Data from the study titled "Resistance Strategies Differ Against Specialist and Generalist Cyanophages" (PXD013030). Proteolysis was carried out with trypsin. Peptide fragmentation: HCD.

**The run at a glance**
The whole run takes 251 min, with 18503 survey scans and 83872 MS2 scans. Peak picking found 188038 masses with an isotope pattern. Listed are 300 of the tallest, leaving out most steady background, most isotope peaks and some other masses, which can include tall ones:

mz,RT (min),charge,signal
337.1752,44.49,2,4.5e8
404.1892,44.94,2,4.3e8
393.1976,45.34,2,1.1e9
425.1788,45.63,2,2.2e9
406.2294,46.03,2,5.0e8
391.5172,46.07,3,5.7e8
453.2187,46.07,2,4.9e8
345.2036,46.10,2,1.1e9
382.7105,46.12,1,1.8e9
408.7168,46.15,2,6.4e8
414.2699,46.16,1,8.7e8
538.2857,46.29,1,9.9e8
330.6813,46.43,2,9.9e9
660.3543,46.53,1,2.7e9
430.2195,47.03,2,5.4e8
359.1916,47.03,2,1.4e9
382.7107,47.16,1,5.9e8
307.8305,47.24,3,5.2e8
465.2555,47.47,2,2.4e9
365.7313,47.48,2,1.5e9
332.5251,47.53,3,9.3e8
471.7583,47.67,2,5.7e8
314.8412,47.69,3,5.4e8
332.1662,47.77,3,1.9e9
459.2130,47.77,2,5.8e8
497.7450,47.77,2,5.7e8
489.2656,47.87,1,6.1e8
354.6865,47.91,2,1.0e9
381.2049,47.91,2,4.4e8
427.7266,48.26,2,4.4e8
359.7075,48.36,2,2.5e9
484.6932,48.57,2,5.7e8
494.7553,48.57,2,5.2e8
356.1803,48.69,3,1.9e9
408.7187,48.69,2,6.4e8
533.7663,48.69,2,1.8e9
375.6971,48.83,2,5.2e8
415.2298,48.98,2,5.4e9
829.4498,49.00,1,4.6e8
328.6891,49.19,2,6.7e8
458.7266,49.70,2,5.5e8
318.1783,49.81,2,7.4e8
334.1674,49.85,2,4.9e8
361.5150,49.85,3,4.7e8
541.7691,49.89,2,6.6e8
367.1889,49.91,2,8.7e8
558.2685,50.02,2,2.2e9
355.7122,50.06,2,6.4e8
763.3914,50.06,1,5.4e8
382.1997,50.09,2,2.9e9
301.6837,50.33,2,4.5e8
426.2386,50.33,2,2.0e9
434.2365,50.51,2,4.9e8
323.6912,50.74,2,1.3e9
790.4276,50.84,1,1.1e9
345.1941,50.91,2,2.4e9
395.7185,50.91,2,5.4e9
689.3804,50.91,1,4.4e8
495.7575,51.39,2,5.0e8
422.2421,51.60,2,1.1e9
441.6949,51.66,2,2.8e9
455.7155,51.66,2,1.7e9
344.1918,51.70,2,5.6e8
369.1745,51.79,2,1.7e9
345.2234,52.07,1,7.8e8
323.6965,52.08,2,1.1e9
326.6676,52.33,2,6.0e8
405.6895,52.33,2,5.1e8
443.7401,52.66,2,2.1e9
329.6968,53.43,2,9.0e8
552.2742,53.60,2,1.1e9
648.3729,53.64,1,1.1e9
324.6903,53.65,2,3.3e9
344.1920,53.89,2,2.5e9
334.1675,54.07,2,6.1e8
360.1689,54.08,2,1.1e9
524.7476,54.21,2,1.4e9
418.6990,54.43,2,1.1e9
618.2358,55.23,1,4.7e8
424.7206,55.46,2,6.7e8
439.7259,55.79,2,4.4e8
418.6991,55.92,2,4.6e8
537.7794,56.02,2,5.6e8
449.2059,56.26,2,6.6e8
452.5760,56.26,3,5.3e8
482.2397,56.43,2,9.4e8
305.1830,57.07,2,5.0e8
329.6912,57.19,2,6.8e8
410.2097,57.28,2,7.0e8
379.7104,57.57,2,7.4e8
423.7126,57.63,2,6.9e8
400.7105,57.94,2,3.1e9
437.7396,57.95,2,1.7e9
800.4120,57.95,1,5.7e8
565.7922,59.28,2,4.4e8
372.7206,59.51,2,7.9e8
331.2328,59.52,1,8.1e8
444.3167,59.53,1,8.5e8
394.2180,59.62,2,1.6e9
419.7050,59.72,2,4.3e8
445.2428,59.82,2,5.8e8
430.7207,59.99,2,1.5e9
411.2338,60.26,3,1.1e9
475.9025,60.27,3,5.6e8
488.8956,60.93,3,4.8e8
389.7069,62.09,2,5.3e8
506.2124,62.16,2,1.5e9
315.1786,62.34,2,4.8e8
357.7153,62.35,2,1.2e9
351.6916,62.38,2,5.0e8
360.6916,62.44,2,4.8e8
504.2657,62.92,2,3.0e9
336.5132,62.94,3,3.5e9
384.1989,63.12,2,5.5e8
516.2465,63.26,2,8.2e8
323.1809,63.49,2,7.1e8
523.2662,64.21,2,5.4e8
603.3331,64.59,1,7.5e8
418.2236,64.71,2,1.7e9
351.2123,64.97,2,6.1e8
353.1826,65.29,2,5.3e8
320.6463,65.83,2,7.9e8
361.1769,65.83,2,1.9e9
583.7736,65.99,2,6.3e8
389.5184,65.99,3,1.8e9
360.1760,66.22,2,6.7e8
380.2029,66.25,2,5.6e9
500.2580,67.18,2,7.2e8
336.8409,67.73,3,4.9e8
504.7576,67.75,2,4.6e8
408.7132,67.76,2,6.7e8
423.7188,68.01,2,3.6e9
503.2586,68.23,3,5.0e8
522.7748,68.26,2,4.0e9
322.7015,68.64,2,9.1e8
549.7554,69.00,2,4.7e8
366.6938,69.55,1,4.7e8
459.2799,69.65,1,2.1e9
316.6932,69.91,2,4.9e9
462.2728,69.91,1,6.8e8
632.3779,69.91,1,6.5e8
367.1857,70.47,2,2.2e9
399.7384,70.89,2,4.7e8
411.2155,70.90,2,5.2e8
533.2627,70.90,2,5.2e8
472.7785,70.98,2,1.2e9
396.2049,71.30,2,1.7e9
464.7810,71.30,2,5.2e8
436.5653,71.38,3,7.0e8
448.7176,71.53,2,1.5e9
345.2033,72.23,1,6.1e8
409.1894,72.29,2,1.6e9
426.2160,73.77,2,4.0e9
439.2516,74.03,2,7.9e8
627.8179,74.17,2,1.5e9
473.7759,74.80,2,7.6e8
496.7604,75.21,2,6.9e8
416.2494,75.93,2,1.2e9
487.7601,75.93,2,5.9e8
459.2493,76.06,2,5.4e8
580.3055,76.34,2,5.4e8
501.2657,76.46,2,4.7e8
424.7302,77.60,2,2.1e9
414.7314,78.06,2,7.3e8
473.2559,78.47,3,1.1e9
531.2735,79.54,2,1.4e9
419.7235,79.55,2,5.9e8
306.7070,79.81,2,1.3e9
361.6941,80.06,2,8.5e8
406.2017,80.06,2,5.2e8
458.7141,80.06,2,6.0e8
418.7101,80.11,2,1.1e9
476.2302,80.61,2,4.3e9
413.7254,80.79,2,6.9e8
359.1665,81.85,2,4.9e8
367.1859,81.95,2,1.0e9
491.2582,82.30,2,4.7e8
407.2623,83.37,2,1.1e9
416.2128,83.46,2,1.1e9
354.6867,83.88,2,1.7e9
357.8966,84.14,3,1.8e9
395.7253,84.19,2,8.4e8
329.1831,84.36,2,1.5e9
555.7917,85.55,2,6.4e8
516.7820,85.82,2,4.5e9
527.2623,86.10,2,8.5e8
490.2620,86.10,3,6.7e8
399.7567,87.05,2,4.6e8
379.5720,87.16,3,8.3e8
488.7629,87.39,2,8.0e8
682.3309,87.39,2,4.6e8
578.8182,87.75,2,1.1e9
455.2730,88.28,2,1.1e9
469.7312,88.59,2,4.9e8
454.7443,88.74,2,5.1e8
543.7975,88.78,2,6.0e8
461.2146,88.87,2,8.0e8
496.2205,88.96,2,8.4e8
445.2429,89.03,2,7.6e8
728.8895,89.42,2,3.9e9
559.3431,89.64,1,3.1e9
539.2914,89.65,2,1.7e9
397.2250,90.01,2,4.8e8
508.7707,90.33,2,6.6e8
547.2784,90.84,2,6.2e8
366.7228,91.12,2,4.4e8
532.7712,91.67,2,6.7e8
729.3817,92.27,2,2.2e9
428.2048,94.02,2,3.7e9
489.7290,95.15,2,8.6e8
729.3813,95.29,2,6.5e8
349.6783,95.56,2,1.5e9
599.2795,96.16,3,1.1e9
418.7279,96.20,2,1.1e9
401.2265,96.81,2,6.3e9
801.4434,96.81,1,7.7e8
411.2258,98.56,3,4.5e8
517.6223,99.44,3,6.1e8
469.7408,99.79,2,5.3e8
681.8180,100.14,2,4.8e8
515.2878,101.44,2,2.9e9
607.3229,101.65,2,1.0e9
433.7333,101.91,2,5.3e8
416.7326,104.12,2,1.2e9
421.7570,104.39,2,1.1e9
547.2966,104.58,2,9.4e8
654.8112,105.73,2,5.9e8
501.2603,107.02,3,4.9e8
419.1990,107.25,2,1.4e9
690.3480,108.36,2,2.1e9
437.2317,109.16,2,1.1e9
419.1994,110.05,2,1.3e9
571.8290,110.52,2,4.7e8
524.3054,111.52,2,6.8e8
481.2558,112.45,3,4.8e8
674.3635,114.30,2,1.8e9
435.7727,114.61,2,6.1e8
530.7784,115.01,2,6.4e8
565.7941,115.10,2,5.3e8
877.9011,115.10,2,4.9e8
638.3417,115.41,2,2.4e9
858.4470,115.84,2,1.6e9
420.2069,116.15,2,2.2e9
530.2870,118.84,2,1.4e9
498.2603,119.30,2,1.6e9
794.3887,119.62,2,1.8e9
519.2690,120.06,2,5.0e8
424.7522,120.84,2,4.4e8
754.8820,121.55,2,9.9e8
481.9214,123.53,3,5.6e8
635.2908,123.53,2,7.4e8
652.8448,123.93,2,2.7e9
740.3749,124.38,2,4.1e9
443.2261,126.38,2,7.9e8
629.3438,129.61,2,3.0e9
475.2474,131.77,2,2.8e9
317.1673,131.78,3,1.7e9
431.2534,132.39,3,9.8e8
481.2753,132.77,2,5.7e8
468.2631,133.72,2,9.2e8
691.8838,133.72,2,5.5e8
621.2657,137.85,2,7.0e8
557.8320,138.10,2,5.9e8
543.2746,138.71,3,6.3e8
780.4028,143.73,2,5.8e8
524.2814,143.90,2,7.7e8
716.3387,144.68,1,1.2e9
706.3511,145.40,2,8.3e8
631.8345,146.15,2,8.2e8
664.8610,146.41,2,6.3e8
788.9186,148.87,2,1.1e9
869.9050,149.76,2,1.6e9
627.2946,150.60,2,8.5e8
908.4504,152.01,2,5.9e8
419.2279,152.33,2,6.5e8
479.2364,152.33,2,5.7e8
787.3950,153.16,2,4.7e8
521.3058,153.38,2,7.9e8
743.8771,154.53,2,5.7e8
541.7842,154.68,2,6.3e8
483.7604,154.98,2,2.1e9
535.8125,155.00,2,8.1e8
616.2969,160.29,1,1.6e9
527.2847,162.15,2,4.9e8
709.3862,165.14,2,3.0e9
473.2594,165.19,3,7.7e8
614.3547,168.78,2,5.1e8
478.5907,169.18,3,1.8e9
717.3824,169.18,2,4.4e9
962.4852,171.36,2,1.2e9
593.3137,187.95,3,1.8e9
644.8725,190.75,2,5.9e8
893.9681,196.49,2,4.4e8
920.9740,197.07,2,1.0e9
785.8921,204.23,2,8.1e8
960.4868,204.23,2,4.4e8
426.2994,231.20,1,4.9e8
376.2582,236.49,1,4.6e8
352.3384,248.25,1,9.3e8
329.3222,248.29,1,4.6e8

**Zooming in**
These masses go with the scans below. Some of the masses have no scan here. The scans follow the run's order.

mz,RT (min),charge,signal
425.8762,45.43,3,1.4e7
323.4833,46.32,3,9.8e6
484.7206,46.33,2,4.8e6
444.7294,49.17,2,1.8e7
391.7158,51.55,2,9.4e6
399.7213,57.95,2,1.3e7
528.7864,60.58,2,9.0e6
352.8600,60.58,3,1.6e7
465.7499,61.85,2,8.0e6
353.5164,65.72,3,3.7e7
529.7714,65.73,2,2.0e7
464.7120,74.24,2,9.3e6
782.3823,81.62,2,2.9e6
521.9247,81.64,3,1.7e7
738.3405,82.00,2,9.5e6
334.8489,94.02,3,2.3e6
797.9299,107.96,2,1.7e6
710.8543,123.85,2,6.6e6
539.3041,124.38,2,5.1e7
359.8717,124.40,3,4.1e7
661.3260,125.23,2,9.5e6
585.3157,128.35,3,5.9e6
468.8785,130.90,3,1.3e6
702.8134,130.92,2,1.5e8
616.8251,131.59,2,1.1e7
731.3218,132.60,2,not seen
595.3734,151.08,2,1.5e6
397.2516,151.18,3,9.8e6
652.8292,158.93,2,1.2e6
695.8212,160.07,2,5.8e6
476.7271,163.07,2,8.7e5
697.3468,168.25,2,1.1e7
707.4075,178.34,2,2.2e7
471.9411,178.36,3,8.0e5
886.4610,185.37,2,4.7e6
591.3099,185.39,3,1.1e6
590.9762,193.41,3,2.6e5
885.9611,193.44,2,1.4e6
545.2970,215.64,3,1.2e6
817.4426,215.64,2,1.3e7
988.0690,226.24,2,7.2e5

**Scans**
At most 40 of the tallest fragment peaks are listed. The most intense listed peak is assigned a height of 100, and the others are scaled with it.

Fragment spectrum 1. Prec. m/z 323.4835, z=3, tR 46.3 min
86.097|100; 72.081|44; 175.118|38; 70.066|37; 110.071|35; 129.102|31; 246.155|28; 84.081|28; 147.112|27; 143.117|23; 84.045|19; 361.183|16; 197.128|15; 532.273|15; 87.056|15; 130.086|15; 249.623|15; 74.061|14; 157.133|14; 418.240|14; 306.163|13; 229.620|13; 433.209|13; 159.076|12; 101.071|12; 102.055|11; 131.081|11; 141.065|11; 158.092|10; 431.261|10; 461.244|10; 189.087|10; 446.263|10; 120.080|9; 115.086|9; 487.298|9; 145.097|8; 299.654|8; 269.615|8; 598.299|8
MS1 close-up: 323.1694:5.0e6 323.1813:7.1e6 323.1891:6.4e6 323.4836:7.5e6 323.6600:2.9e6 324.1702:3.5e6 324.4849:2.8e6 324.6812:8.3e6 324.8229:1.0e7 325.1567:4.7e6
Shortlist: {"C[+57.0215]VHNPDAR": "98%"}
Peak identities:
y1+	175.118
y2+	246.155
y3+	361.183
y4++	229.620
y1-NH3+	158.092
immonium P	70.066
immonium V	72.081
immonium N	87.056
immonium H	110.071

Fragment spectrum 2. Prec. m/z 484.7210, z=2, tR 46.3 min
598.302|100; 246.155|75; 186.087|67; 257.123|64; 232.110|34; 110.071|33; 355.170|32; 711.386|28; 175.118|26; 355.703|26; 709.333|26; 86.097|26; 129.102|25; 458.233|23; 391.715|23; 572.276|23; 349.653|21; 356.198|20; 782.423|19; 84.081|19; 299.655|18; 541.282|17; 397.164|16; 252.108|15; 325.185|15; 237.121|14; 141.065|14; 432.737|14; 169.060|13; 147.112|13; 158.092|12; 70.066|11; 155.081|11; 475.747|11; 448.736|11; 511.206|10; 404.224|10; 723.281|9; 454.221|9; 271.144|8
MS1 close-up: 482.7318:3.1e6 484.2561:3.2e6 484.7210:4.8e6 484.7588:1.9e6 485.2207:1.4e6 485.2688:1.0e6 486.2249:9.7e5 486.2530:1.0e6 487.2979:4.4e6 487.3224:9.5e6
Shortlist: {"C[+57.0215]VHNPDAR": "99%"}
Peak identities:
y1+	175.118
y2+	246.155
y4+	458.233
y5+	572.276
y6+	709.333
y6++	355.170
b3+	397.164
b4+	511.206
b6+	723.281
y1-NH3+	158.092
a2+	232.110
immonium P	70.066
immonium H	110.071

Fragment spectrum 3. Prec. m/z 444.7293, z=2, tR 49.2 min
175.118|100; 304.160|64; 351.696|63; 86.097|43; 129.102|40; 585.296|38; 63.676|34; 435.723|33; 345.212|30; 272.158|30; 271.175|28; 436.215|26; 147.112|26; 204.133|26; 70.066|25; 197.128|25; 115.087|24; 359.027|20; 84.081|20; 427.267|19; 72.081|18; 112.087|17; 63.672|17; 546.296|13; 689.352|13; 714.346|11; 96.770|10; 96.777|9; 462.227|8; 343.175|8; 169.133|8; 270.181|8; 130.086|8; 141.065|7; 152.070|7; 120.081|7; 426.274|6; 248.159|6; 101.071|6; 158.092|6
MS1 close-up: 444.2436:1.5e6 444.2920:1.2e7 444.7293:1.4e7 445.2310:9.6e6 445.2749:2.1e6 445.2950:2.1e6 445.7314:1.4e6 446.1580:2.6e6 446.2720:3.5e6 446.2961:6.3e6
Shortlist: {"ADRLEER": "95%"}
Peak identities:
y1+	175.118
y2+	304.160
y5++	351.696
b3+	343.175
b5+	585.296
b6+	714.346
y1-NH3+	158.092
precursor-H2O++	435.723
precursor-NH3++	436.215
immonium L/I	86.097
immonium R-NH3	112.087

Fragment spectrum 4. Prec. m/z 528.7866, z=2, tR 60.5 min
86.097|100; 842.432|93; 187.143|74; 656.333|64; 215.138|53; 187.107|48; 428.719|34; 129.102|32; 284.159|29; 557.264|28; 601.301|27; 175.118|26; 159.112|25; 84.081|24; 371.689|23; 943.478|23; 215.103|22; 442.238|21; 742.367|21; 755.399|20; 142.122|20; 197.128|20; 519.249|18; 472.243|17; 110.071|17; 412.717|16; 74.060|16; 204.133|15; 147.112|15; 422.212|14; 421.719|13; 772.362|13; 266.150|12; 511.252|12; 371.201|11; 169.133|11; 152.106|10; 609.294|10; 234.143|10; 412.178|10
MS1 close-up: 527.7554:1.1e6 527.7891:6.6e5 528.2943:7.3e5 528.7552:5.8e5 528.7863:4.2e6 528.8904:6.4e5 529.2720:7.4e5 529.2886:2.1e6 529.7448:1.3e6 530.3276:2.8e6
Shortlist: {"LTSVVDAHSK": "99%"}
Peak identities:
y1+	147.112
y2+	234.143
y3+	371.201
y4+	442.238
y5+	557.264
y6+	656.333
y7+	755.399
y8+	842.432
y8++	421.719
y9+	943.478
y9++	472.243
b2+	215.138
y1-H2O+	129.102
y8-H2O++	412.717
b2-H2O+	197.128
b3-H2O+	284.159
a2+	187.143
SV-CO internal	159.112
SV internal	187.107
VD internal	215.103
immonium T	74.060
immonium K-NH3	84.081
immonium L/I	86.097
immonium H	110.071

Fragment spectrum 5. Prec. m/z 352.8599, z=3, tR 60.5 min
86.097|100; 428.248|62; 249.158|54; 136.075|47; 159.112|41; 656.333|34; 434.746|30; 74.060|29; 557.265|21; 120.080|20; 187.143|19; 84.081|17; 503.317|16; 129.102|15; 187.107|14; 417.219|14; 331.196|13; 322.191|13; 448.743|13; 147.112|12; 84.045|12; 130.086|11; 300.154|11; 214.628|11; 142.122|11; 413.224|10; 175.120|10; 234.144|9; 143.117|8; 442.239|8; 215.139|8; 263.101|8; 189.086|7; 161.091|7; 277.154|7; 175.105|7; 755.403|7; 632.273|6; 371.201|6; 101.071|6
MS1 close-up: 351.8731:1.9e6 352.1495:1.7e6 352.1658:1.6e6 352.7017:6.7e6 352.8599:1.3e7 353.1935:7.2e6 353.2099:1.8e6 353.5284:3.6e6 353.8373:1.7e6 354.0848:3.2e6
Same neutral mass as scan 4, at another charge and at about the same time. Recurring here: that scan's b2+, y1+, y2+, y3+, y4+, y5+, y6+ and y7+.
Shortlist: {"LTSVVDAHSK": "99%"}
Peak identities:
y1+	147.112
y1++	74.060
y2+	234.144
y3+	371.201
y4+	442.239
y5+	557.265
y6+	656.333
y7+	755.403
b2+	215.139
y1-H2O+	129.102
y1-NH3+	130.086
a2+	187.143
immonium K-NH3	84.081
immonium L/I	86.097

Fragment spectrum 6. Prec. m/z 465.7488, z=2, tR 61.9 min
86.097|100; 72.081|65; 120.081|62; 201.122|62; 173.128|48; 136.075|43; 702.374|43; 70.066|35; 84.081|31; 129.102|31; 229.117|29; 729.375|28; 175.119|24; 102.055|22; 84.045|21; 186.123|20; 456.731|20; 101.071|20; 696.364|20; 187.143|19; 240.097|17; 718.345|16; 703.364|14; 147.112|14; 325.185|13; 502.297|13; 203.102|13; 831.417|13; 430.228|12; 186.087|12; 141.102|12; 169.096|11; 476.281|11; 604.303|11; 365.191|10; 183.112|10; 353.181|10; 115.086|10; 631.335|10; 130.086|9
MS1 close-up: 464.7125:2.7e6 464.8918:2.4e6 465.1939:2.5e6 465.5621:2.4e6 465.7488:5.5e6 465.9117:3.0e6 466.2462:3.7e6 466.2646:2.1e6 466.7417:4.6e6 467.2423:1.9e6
Shortlist: {"VEAEAGNLK": "99%"}
Peak identities:
y1+	147.112
y5+	502.297
y6+	631.335
y7+	702.374
y8+	831.417
b2+	229.117
y1-H2O+	129.102
y1-NH3+	130.086
a2+	201.122
immonium V	72.081
immonium E-H2O	84.045
immonium K-NH3	84.081
immonium L/I	86.097
immonium E	102.055

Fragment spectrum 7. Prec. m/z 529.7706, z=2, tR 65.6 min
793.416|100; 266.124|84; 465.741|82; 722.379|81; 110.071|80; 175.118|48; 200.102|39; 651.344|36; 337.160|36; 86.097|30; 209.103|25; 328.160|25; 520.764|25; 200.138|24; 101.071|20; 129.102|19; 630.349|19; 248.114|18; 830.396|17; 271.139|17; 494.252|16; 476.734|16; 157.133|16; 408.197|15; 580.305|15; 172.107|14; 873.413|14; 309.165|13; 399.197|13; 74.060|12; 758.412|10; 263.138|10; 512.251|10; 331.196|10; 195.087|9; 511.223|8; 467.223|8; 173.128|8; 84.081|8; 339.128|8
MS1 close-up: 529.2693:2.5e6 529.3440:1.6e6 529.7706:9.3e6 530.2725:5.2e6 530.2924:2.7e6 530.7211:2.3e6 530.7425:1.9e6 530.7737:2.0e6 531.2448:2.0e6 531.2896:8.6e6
Shortlist: {"AGHAAALYER": "99%"}
Peak identities:
y1+	175.118
y3+	467.223
y4+	580.305
y5+	651.344
y6+	722.379
y7+	793.416
y8++	465.741
y9++	494.252
b3+	266.124
b4+	337.160
b5+	408.197
b3-H2O+	248.114
a2+	101.071
a4+	309.165
precursor-H2O++	520.764
GH internal	195.087
HA internal	209.103
immonium L/I	86.097
immonium H	110.071

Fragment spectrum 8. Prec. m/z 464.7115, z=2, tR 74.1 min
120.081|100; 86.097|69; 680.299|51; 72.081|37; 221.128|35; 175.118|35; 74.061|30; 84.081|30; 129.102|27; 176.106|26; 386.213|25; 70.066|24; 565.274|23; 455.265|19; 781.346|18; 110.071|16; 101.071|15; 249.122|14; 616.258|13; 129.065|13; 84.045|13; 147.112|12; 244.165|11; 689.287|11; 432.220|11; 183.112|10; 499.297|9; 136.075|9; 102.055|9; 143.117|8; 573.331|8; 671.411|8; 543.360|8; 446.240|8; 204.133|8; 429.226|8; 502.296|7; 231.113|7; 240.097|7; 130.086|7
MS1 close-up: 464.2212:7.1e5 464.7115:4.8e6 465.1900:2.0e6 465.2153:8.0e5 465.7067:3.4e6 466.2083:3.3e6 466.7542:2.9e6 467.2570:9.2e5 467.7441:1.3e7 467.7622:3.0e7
Shortlist: {"FTDTAMSR": "99%"}
Peak identities:
y1+	175.118
y5+	565.274
y6+	680.299
y7+	781.346
b2+	249.122
b2-H2O+	231.113
a2+	221.128
immonium T	74.061
immonium F	120.081

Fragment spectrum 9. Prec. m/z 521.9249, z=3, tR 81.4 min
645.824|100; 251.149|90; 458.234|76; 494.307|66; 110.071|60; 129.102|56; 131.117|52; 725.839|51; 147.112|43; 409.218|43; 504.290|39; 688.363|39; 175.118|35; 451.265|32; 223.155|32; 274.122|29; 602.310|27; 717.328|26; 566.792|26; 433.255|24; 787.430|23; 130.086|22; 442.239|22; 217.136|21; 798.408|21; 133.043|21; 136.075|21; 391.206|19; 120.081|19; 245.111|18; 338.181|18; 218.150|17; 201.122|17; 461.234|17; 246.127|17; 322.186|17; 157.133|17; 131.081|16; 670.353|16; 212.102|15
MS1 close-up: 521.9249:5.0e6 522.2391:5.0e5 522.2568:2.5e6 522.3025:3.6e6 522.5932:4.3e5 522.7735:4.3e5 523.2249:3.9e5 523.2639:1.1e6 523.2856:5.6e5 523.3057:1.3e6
Shortlist: {"LC[+57.0215]SAC[+57.0215]K[+57.0215]VNIDQAK": "90%"}
Peak identities:
y1+	147.112
y2+	218.150
y4+	461.234
y6+	688.363
y7+	787.430
y9++	566.792
y10++	602.310
y11++	645.824
y12++	725.839
b2+	274.122
y1-H2O+	129.102
y1-NH3+	130.086
y2-NH3+	201.122
y6-H2O+	670.353
y12-NH3++	717.328
a2+	246.127
immonium C(cam)	133.043

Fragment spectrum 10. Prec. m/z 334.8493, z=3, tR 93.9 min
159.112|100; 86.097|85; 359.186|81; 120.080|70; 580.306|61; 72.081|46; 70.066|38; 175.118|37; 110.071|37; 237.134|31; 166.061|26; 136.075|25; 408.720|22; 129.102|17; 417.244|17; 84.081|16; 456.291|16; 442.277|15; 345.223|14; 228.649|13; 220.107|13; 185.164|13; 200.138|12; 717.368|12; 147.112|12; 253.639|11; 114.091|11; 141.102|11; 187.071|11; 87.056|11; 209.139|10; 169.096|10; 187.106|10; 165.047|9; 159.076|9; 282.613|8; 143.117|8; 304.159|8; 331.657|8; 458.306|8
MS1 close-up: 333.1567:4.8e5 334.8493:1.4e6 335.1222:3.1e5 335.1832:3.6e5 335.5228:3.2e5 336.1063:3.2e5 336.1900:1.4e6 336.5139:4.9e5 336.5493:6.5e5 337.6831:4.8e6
Shortlist: {"SVVHYLER": "99%"}
Peak identities:
y1+	175.118
y2+	304.159
y3+	417.244
y4+	580.306
y5+	717.368
y5++	359.186
y6++	408.720
b2+	187.106
b2-H2O+	169.096
a2+	159.112
VH-CO internal	209.139
VH internal	237.134
immonium V	72.081
immonium L/I	86.097
immonium H	110.071
immonium Y	136.075

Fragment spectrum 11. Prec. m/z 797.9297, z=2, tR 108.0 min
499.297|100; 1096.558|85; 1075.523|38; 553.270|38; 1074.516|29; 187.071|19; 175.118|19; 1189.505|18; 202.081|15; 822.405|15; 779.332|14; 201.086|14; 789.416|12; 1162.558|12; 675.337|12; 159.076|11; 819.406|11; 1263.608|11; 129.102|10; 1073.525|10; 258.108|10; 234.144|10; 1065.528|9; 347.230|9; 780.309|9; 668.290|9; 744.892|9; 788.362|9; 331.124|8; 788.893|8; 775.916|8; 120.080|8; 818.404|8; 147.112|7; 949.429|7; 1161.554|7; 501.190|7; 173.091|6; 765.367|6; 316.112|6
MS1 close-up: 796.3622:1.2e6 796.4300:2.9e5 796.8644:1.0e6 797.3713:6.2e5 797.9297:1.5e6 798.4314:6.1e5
Shortlist: {"RVEAVTPVEDPNLR": "60%"}
Peak identities:
y1+	175.118
y4+	499.297
b10+	1096.558
precursor-NH3++	789.416

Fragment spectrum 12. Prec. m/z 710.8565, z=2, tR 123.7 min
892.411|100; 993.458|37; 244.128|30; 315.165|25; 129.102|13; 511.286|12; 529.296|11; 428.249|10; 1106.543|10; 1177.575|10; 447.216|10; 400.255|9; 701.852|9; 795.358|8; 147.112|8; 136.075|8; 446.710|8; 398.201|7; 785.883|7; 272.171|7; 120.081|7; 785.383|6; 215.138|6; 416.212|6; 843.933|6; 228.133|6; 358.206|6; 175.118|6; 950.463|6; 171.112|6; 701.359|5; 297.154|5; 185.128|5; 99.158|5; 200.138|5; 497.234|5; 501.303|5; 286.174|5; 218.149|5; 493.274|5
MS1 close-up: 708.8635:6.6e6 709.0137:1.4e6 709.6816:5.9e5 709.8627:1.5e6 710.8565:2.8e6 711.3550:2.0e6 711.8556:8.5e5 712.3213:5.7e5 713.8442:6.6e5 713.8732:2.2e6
Shortlist: {"SGVALTPGSGFGEGGK": "90%"}
Peak identities:
y1+	147.112
y5+	447.216
y9+	795.358
y10+	892.411
y10++	446.710
y11+	993.458
y11++	497.234
y12+	1106.543
y13+	1177.575
b3+	244.128
b4+	315.165
b5+	428.249
b6+	529.296
y1-H2O+	129.102
b4-H2O+	297.154
b6-H2O+	511.286
a5+	400.255
a6+	501.303
precursor-H2O++	701.852
VA internal	171.112
AL internal	185.128
LT internal	215.138
GVA internal	228.133
ALT internal	286.174
immonium F	120.081

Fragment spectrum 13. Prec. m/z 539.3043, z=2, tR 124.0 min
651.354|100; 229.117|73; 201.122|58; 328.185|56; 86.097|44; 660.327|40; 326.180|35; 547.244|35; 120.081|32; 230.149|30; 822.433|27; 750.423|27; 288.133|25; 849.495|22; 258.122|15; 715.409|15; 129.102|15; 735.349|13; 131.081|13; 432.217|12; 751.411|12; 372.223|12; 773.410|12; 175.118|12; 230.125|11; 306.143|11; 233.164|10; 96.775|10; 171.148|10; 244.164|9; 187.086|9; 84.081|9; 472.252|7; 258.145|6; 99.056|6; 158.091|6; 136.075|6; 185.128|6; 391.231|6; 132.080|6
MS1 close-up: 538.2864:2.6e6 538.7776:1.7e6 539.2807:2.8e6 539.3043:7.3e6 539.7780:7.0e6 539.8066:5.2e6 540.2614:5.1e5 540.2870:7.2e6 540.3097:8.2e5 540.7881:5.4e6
Shortlist: {"DIVVPEIHR": "98%"}
Peak identities:
y1+	175.118
y5+	651.354
y5++	326.180
y6+	750.423
y7+	849.495
b2+	229.117
b3+	328.185
y1-NH3+	158.091
a2+	201.122
immonium L/I	86.097

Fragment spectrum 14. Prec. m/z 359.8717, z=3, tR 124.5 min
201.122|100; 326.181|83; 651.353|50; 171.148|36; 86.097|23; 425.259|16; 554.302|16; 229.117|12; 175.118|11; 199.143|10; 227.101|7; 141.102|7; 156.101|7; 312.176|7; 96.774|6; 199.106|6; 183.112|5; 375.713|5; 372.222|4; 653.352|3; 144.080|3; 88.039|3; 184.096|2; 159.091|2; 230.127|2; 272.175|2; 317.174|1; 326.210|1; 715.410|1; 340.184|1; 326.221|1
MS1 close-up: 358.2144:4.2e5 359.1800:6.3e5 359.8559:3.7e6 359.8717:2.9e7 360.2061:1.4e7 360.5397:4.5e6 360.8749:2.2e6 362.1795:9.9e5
Same neutral mass as scan 13, at another charge. Recurring here: that scan's b2+, y1+, y5+ and y5++.
Shortlist: {"DIVVPEIHR": "99%"}
Peak identities:
y1+	175.118
y2+	312.176
y3+	425.259
y4+	554.302
y5+	651.353
y5++	326.181
y6++	375.713
b2+	229.117
b6+	653.352
y5-H2O++	317.174
a1+	88.039
a2+	201.122
VV-CO internal	171.148
PE-CO internal	199.106
VV internal	199.143
PE internal	227.101
PEI internal	340.184
immonium L/I	86.097

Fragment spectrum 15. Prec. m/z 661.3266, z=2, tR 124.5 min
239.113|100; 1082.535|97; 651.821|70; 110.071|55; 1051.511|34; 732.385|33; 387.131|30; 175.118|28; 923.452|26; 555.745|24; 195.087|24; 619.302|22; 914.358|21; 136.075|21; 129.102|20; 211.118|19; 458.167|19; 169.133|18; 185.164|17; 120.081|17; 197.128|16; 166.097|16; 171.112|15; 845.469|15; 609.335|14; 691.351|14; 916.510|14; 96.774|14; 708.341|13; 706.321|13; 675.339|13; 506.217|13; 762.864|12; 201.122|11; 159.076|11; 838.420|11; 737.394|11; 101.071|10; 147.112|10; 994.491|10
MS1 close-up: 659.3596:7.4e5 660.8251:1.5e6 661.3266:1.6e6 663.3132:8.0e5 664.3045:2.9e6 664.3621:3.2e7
Shortlist: {"EQM[+15.9949]ALLLDESR with an M+1 precursor": "99%"}
Peak identities:
y1+	175.118
y4+	506.217
y5+	619.302
y6+	732.385
y7+	845.469
y8+	916.510
b3-H2O+	387.131
b4-H2O+	458.167
b10-CH4SO+	1082.535
precursor-H2O++	651.821
immonium Q	101.071

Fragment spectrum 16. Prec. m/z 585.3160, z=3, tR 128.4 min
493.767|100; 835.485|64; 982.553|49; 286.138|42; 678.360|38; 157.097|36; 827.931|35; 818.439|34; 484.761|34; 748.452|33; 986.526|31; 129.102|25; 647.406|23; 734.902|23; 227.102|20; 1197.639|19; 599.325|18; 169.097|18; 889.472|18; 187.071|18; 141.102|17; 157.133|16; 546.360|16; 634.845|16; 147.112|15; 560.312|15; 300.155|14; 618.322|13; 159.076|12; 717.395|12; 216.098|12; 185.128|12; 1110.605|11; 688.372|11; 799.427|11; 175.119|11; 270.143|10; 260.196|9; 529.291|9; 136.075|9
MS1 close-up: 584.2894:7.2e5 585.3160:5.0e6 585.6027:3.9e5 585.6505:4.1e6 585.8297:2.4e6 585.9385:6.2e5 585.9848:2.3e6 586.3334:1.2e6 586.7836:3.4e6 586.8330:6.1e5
Shortlist: {"VGELSASQFSTTTK[+57.0215]LK": "75%"}
Peak identities:
y1+	147.112
y2+	260.196
y4+	546.360
y5+	647.406
y6+	748.452
y7+	835.485
y8+	982.553
y9+	1110.605
y10+	1197.639
y10++	599.325
y11++	634.845
y12++	678.360
y13++	734.902
y14++	799.427
y15++	827.931
b2+	157.097
b3+	286.138
a2+	129.102
SA internal	159.076
GE internal	187.071
SQ internal	216.098
GEL internal	300.155

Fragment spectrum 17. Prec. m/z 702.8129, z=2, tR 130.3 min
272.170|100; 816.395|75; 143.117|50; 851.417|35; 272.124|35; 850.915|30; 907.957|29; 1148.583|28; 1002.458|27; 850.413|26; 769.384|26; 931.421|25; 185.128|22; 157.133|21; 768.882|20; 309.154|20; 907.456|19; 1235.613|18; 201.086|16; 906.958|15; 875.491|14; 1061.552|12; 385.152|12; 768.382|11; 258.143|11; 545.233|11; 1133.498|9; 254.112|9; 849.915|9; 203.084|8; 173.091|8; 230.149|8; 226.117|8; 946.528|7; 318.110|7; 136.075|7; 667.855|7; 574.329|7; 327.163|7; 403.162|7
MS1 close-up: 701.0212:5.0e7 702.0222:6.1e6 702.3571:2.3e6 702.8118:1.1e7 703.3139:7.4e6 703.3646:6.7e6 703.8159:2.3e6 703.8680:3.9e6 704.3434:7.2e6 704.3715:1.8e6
Shortlist: {"EAAMADPANFDPR": "99%"}
Peak identities:
y2+	272.170
y7+	816.395
y8+	931.421
y9+	1002.458
y10+	1133.498
b2+	201.086
b3+	272.124
b4+	403.162
b3-H2O+	254.112
b4-H2O+	385.152
a2+	173.091
MAD internal	318.110
PANFD internal	545.233

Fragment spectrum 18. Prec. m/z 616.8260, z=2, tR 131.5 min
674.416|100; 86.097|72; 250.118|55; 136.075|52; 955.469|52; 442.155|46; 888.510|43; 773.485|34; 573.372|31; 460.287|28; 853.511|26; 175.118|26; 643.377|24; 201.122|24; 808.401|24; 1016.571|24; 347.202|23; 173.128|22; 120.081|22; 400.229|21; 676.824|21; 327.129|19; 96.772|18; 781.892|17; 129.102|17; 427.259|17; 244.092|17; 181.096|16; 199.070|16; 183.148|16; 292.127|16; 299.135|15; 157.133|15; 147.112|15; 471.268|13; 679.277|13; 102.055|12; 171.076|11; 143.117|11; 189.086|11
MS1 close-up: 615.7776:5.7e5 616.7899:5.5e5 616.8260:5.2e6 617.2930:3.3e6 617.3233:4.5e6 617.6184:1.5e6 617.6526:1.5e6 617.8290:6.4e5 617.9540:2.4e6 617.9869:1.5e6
Shortlist: {"ESGADVTLLTAR": "99%"}
Peak identities:
y1+	175.118
y3+	347.202
y4+	460.287
y5+	573.372
y6+	674.416
y7+	773.485
y8+	888.510
y10+	1016.571
y9-H2O++	471.268
b2-H2O+	199.070
b4-H2O+	327.129
b5-H2O+	442.155
a1+	102.055
a2+	189.086
VT-CO internal	173.128
VT internal	201.122
GAD internal	244.092
immonium L/I	86.097

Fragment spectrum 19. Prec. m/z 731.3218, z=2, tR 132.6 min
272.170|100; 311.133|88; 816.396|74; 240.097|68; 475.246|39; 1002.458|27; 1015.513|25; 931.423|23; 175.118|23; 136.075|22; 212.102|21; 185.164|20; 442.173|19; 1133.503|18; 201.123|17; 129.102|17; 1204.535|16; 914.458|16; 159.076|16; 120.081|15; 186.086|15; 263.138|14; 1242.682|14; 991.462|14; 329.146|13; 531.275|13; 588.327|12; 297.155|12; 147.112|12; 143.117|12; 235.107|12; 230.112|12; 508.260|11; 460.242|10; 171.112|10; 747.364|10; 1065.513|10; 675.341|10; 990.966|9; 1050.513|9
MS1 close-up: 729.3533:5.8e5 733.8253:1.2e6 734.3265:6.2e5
Against scan 17, this peptide measures about 57.02 Da heavier. Recurring here: that scan's y2+, y7+, y8+, y9+ and y10+. Moved by the same mass: that scan's b3+ to 329.146.
Shortlist: {"E[+57.0215]AAMADPANFDPR": "50%", "[+57.0215]-EAAMADPANFDPR": "10%"}
Peak identities (top candidate):
y1+	175.118
y2+	272.170
y7+	816.396
y8+	931.423
y9+	1002.458
y10+	1133.503
y11+	1204.535
b3+	329.146
b2-H2O+	240.097
b3-H2O+	311.133
b4-H2O+	442.173
a1+	159.076
a2+	230.112
AN internal	186.086
immonium F	120.081

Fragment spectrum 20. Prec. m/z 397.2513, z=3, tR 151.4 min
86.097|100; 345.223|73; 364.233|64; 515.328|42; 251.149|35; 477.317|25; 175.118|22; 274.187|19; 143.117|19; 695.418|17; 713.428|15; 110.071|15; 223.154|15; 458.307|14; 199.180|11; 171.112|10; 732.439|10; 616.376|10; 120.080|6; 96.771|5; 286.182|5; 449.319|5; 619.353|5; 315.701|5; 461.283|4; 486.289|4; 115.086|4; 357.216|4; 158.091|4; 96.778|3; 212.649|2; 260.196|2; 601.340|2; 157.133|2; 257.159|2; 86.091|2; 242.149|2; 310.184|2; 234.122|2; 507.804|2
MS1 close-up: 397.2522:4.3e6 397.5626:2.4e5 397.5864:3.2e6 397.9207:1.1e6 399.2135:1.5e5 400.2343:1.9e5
Shortlist: {"ILHIPTGLAVR": "90%", "IHLIPTGLAVR": "5%"}
Peak identities (top candidate):
y1+	175.118
y2+	274.187
y3+	345.223
y4+	458.307
y5+	515.328
y6+	616.376
y7+	713.428
y7++	357.216
b3+	364.233
b4+	477.317
b7+	732.439
y1-NH3+	158.091
y2-NH3+	257.159
y7-H2O+	695.418
a2+	199.180
a4+	449.319
GL-CO internal	143.117
GL internal	171.112
LH-CO internal	223.154
GLA internal	242.149
LH internal	251.149
LHIP internal	461.283
immonium L/I	86.097
immonium H	110.071

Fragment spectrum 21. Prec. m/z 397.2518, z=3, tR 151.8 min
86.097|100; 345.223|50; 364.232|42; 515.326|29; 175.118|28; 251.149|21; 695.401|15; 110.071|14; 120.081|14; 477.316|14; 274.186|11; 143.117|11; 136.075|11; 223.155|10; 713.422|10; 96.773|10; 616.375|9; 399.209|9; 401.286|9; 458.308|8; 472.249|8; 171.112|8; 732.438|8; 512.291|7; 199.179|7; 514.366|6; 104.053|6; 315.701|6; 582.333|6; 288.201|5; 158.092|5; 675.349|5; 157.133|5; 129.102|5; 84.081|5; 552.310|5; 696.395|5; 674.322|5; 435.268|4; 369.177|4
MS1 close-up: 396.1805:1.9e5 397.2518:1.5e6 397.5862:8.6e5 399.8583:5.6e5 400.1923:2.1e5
Same precursor as scan 20 and at about the same time. The peaks in common include scan 20's b7+, y1+, y2+, y3+, y4+, y5+, y6+ and y7+.
Shortlist: {"ILHIPTGLAVR": "98%"}
Peak identities:
y1+	175.118
y2+	274.186
y3+	345.223
y4+	458.308
y5+	515.326
y6+	616.375
y7+	713.422
b3+	364.232
b4+	477.316
b7+	732.438
y1-NH3+	158.092
y7-NH3+	696.395
a2+	199.179
GL-CO internal	143.117
GL internal	171.112
LH-CO internal	223.155
LH internal	251.149
immonium L/I	86.097
immonium H	110.071

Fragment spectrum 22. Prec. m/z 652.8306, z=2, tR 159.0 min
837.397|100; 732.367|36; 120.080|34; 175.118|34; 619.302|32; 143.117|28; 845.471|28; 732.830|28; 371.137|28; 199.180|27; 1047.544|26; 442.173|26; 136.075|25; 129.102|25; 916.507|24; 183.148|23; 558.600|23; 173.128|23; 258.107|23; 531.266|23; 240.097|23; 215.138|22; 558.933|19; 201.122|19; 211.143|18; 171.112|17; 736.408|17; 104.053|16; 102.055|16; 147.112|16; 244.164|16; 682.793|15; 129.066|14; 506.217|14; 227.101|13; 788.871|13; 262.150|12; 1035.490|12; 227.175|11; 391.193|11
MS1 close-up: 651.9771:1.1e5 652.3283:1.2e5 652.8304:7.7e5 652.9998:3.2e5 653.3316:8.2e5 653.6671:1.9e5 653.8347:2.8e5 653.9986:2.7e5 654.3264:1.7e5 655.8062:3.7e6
Shortlist: {"EQMALLLDESR": "99%"}
Peak identities:
y1+	175.118
y2+	262.150
y3+	391.193
y4+	506.217
y5+	619.302
y7+	845.471
y8+	916.507
y9+	1047.544
b2+	258.107
b2-H2O+	240.097
b3-H2O+	371.137
b4-H2O+	442.173
a1+	102.055
immonium M	104.053

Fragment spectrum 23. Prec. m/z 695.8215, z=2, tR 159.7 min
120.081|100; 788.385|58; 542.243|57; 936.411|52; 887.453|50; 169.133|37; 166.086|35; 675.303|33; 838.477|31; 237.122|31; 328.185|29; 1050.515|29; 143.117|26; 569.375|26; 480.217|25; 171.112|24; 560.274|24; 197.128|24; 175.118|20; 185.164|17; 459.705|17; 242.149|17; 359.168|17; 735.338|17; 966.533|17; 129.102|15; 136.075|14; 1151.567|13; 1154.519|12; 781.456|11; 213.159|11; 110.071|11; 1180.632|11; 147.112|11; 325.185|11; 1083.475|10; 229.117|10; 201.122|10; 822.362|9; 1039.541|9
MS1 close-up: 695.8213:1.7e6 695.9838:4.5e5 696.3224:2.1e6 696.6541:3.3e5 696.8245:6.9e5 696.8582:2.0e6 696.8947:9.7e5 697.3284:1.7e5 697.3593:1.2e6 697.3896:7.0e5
Shortlist: {"HNIDPSASNFAAF": "99%"}
Peak identities:
y1+	166.086
y2+	237.122
b4+	480.217
b7+	735.338
b8+	822.362
b9+	936.411
b10+	1083.475
b10++	542.243
b11+	1154.519
b7-H2O++	359.168
b9-H2O++	459.705
ID-CO internal	201.122
ID internal	229.117
immonium H	110.071
immonium F	120.081

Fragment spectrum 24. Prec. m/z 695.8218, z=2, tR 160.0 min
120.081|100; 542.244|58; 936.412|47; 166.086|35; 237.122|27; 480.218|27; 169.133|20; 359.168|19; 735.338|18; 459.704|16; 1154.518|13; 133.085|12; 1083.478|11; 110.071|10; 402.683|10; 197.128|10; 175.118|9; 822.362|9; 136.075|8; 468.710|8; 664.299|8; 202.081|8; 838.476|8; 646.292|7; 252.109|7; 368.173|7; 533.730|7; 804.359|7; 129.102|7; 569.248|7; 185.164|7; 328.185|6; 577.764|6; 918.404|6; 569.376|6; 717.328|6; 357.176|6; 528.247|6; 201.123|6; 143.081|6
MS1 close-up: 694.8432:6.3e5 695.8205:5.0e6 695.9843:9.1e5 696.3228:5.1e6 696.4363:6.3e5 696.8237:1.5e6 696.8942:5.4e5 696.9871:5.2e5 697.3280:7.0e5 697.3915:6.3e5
The same precursor as scan 23 and at about the same time. Shared peaks include that scan's b4+, b7+, b9+, b10+, b10++, b11+, y1+ and y2+.
Shortlist: {"HNIDPSASNFAAF": "99%"}
Peak identities:
y1+	166.086
y2+	237.122
b2+	252.109
b4+	480.218
b6+	664.299
b7+	735.338
b7++	368.173
b9+	936.412
b9++	468.710
b10+	1083.478
b10++	542.244
b11+	1154.518
b11++	577.764
b6-H2O+	646.292
b7-H2O+	717.328
b7-H2O++	359.168
b8-H2O+	804.359
b8-H2O++	402.683
b9-H2O+	918.404
b9-H2O++	459.704
b10-NH3++	533.730
b11-NH3++	569.248
AA internal	143.081
SN internal	202.081
immonium H	110.071
immonium F	120.081

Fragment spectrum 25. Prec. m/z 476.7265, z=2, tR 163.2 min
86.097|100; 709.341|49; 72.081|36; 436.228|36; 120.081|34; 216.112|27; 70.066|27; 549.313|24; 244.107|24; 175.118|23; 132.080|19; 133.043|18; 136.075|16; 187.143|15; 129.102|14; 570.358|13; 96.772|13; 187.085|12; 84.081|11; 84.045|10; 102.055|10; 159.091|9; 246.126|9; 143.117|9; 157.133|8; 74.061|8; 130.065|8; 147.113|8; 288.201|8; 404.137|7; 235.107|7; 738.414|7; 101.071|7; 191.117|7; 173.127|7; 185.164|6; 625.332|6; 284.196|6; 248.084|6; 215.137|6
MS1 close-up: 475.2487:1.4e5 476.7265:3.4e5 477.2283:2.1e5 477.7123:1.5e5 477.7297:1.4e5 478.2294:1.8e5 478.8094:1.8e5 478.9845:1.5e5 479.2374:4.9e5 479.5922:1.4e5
Shortlist: {"GWC[+57.0215]LGGFR": "98%"}
Peak identities:
y1+	175.118
y4+	436.228
y5+	549.313
y6+	709.341
b2+	244.107
b3+	404.137
a2+	216.112
immonium L/I	86.097
immonium F	120.081
immonium C(cam)	133.043
immonium W	159.091

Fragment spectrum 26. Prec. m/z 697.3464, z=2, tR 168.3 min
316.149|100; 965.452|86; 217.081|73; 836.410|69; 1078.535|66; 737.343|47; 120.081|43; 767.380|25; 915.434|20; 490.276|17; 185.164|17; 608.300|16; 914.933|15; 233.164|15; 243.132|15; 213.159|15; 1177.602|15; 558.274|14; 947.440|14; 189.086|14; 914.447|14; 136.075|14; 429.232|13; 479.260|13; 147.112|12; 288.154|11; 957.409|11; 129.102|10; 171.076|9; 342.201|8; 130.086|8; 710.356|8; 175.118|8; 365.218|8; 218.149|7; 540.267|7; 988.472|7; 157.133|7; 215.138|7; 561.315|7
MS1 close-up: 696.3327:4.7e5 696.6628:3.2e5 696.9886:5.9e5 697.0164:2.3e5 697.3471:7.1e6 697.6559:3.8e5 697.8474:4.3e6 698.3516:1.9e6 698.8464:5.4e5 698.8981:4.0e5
Shortlist: {"TDVLEVEENFAK": "99%"}
Peak identities:
y1+	147.112
y2+	218.149
y3+	365.218
y4+	479.260
y5+	608.300
y6+	737.343
y7+	836.410
y8+	965.452
y9+	1078.535
y10+	1177.602
b2+	217.081
b3+	316.149
b4+	429.232
b5+	558.274
b8+	915.434
y1-H2O+	129.102
y1-NH3+	130.086
y8-H2O+	947.440
b5-H2O+	540.267
a2+	189.086
a3+	288.154
VL-CO internal	185.164
VL internal	213.159
LE-CO internal	215.138
LE internal	243.132
VLE internal	342.201
immonium F	120.081

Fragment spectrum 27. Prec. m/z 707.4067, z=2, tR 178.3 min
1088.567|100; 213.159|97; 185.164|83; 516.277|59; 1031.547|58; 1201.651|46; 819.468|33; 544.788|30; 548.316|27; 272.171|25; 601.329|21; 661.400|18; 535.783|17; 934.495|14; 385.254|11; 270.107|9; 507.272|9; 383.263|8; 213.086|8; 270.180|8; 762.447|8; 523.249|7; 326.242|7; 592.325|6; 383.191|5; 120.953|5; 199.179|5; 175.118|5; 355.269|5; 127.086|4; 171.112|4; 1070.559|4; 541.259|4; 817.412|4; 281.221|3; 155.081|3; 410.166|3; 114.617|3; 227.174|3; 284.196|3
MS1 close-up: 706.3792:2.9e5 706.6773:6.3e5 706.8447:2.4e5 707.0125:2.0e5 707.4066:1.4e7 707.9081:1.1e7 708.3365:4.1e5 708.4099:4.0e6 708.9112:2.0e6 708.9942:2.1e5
Shortlist: {"VIIGPDGTIYLPR": "99%"}
Peak identities:
y1+	175.118
y2+	272.171
y3+	385.254
y4+	548.316
y5+	661.400
y6+	762.447
y7+	819.468
y8+	934.495
y9+	1031.547
y9++	516.277
y10+	1088.567
y10++	544.788
y11+	1201.651
y11++	601.329
b2+	213.159
b3+	326.242
b4+	383.263
y9-H2O++	507.272
y10-H2O+	1070.559
y10-H2O++	535.783
y11-H2O++	592.325
a2+	185.164
a4+	355.269
GP-CO internal	127.086
GP internal	155.081
IG internal	171.112
II-CO internal	199.179
PD internal	213.086
II internal	227.174
GPD internal	270.107
IIG internal	284.196
IGPD internal	383.191

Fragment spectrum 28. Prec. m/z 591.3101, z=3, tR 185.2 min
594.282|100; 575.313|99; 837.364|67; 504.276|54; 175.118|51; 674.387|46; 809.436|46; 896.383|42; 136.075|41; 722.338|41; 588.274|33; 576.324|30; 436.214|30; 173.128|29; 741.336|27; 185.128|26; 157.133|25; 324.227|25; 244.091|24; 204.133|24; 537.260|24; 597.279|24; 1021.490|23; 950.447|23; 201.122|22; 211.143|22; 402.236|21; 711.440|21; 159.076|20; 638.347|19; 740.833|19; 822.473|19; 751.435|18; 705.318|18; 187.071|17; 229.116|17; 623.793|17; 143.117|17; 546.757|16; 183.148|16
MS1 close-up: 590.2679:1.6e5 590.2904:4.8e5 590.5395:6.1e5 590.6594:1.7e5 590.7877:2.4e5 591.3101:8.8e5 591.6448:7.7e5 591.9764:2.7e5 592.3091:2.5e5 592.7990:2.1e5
Shortlist: {"ADQPLLLALDQGTSSSR": "99%"}
Peak identities:
y1+	175.118
y4+	436.214
y5+	537.260
y6+	594.282
y7+	722.338
y8+	837.364
y9+	950.447
y10+	1021.490
b2+	187.071
b6+	638.347
b7+	751.435
b8+	822.473
y7-NH3+	705.318
a2+	159.076
PLL internal	324.227

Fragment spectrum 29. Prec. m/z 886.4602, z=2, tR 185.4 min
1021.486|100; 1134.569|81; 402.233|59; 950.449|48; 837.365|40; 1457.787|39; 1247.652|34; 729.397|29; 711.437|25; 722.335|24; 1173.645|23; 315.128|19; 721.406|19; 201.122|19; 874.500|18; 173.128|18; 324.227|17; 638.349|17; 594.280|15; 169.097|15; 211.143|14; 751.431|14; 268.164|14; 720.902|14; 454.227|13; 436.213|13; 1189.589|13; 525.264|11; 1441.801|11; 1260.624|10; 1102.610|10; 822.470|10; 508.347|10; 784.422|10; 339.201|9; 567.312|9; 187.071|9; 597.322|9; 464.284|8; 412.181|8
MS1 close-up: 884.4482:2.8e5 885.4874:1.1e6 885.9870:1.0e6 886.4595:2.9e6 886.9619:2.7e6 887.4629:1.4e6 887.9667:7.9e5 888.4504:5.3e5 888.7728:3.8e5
Same neutral mass as scan 28, in a different charge state and at about the same time. Recurring here: scan 28's b7+, b8+, y4+, y6+, y7+, y8+, y9+ and y10+.
Shortlist: {"ADQPLLLALDQGTSSSR": "99%"}
Peak identities:
y4+	436.213
y6+	594.280
y7+	722.335
y8+	837.365
y9+	950.449
y10+	1021.486
y11+	1134.569
y12+	1247.652
y14+	1457.787
y14++	729.397
b2+	187.071
b3+	315.128
b4+	412.181
b5+	525.264
b6+	638.349
b7+	751.431
b8+	822.470
y15-H2O++	784.422
PL internal	211.143
PLL internal	324.227
QPL internal	339.201
DQPL internal	454.227
PLLLA internal	508.347

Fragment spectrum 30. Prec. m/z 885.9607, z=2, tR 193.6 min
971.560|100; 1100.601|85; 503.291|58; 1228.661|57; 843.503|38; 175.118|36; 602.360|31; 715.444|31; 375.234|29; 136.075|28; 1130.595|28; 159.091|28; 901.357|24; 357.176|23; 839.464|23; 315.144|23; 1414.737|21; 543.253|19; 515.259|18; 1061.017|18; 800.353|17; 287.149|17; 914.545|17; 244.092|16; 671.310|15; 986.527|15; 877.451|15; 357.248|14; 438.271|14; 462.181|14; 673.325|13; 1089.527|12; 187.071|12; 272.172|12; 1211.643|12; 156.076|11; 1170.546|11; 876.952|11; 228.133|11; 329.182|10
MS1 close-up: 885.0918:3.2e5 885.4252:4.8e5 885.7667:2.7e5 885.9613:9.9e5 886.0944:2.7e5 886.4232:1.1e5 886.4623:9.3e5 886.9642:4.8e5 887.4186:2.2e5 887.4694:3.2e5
Shortlist: {"LGGEWQEGAQLVQSIR": "99%"}
Peak identities:
y1+	175.118
y3+	375.234
y4+	503.291
y5+	602.360
y6+	715.444
y7+	843.503
y8+	914.545
y9+	971.560
y10+	1100.601
y11+	1228.661
y12+	1414.737
b3+	228.133
b4+	357.176
b5+	543.253
b6+	671.310
b7+	800.353
y11-NH3+	1211.643
a4+	329.182
a5+	515.259
precursor-H2O++	876.952
precursor-NH3++	877.451
GE internal	187.071
GGE internal	244.092
WQ-CO internal	287.149
WQ internal	315.144
immonium W	159.091

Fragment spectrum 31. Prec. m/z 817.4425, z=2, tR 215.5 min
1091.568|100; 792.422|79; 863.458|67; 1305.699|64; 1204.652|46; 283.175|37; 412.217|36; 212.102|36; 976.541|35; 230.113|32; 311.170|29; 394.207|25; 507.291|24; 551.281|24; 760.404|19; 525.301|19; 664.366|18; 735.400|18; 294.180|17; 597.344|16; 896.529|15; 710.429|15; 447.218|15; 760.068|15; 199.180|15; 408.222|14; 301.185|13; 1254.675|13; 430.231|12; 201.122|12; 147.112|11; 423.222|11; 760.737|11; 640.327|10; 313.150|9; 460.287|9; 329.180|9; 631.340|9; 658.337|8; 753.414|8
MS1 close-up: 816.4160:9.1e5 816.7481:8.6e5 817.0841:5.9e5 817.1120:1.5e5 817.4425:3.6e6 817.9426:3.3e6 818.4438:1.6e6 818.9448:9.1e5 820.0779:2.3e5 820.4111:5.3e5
Shortlist: {"AGTVTIDLAGAIQEFK": "99%"}
Peak identities:
y1+	147.112
y2+	294.180
y3+	423.222
y4+	551.281
y5+	664.366
y6+	735.400
y7+	792.422
y8+	863.458
y9+	976.541
y10+	1091.568
y11+	1204.652
y12+	1305.699
y14++	753.414
b3+	230.113
b4+	329.180
b5+	430.231
b7+	658.337
b3-H2O+	212.102
b4-H2O+	311.170
b5-H2O+	412.217
b6-H2O+	525.301
b7-H2O+	640.327
a4+	301.185
TV internal	201.122

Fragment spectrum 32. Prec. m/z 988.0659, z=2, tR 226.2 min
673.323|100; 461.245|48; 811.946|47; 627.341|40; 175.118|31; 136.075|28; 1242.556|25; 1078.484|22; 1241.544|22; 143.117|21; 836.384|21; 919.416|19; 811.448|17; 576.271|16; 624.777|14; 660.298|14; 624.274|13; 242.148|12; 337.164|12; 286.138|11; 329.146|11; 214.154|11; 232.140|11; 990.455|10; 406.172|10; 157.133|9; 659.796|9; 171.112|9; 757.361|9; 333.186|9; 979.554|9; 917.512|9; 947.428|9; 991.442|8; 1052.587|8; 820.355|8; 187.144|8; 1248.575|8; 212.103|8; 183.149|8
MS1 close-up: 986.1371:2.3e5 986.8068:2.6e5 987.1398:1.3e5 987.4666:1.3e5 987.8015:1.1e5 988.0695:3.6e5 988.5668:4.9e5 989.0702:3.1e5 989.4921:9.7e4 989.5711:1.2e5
Shortlist: unassigned

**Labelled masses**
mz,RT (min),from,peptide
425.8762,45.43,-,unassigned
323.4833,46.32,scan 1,C[+57.0215]VHNPDAR
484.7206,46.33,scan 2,C[+57.0215]VHNPDAR
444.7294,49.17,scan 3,ADRLEER
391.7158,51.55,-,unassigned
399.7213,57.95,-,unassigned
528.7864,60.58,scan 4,LTSVVDAHSK
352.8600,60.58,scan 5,LTSVVDAHSK
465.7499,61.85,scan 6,VEAEAGNLK
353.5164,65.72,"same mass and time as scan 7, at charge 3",AGHAAALYER
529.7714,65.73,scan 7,AGHAAALYER
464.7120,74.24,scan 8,FTDTAMSR
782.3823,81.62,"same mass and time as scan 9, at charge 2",LC[+57.0215]SAC[+57.0215]K[+57.0215]VNIDQAK
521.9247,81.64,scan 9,LC[+57.0215]SAC[+57.0215]K[+57.0215]VNIDQAK
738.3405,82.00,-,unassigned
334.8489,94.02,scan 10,SVVHYLER
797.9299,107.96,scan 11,RVEAVTPVEDPNLR (uncertain)
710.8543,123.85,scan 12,SGVALTPGSGFGEGGK
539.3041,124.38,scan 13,DIVVPEIHR
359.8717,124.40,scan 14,DIVVPEIHR
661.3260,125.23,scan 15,EQM[+15.9949]ALLLDESR with an M+1 precursor
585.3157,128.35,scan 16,VGELSASQFSTTTK[+57.0215]LK (uncertain)
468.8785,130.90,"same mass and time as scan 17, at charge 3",EAAMADPANFDPR
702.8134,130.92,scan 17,EAAMADPANFDPR
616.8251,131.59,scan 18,ESGADVTLLTAR
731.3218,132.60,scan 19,E[+57.0215]AAMADPANFDPR (uncertain)
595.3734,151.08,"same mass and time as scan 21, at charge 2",ILHIPTGLAVR
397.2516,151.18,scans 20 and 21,ILHIPTGLAVR
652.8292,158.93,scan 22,EQMALLLDESR
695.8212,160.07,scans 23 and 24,HNIDPSASNFAAF
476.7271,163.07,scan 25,GWC[+57.0215]LGGFR
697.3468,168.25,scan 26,TDVLEVEENFAK
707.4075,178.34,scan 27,VIIGPDGTIYLPR
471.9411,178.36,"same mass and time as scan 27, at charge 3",VIIGPDGTIYLPR
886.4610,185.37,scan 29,ADQPLLLALDQGTSSSR
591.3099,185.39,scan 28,ADQPLLLALDQGTSSSR
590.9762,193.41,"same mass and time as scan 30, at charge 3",LGGEWQEGAQLVQSIR
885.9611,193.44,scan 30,LGGEWQEGAQLVQSIR
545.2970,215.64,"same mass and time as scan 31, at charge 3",AGTVTIDLAGAIQEFK
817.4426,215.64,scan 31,AGTVTIDLAGAIQEFK
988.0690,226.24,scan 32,unassigned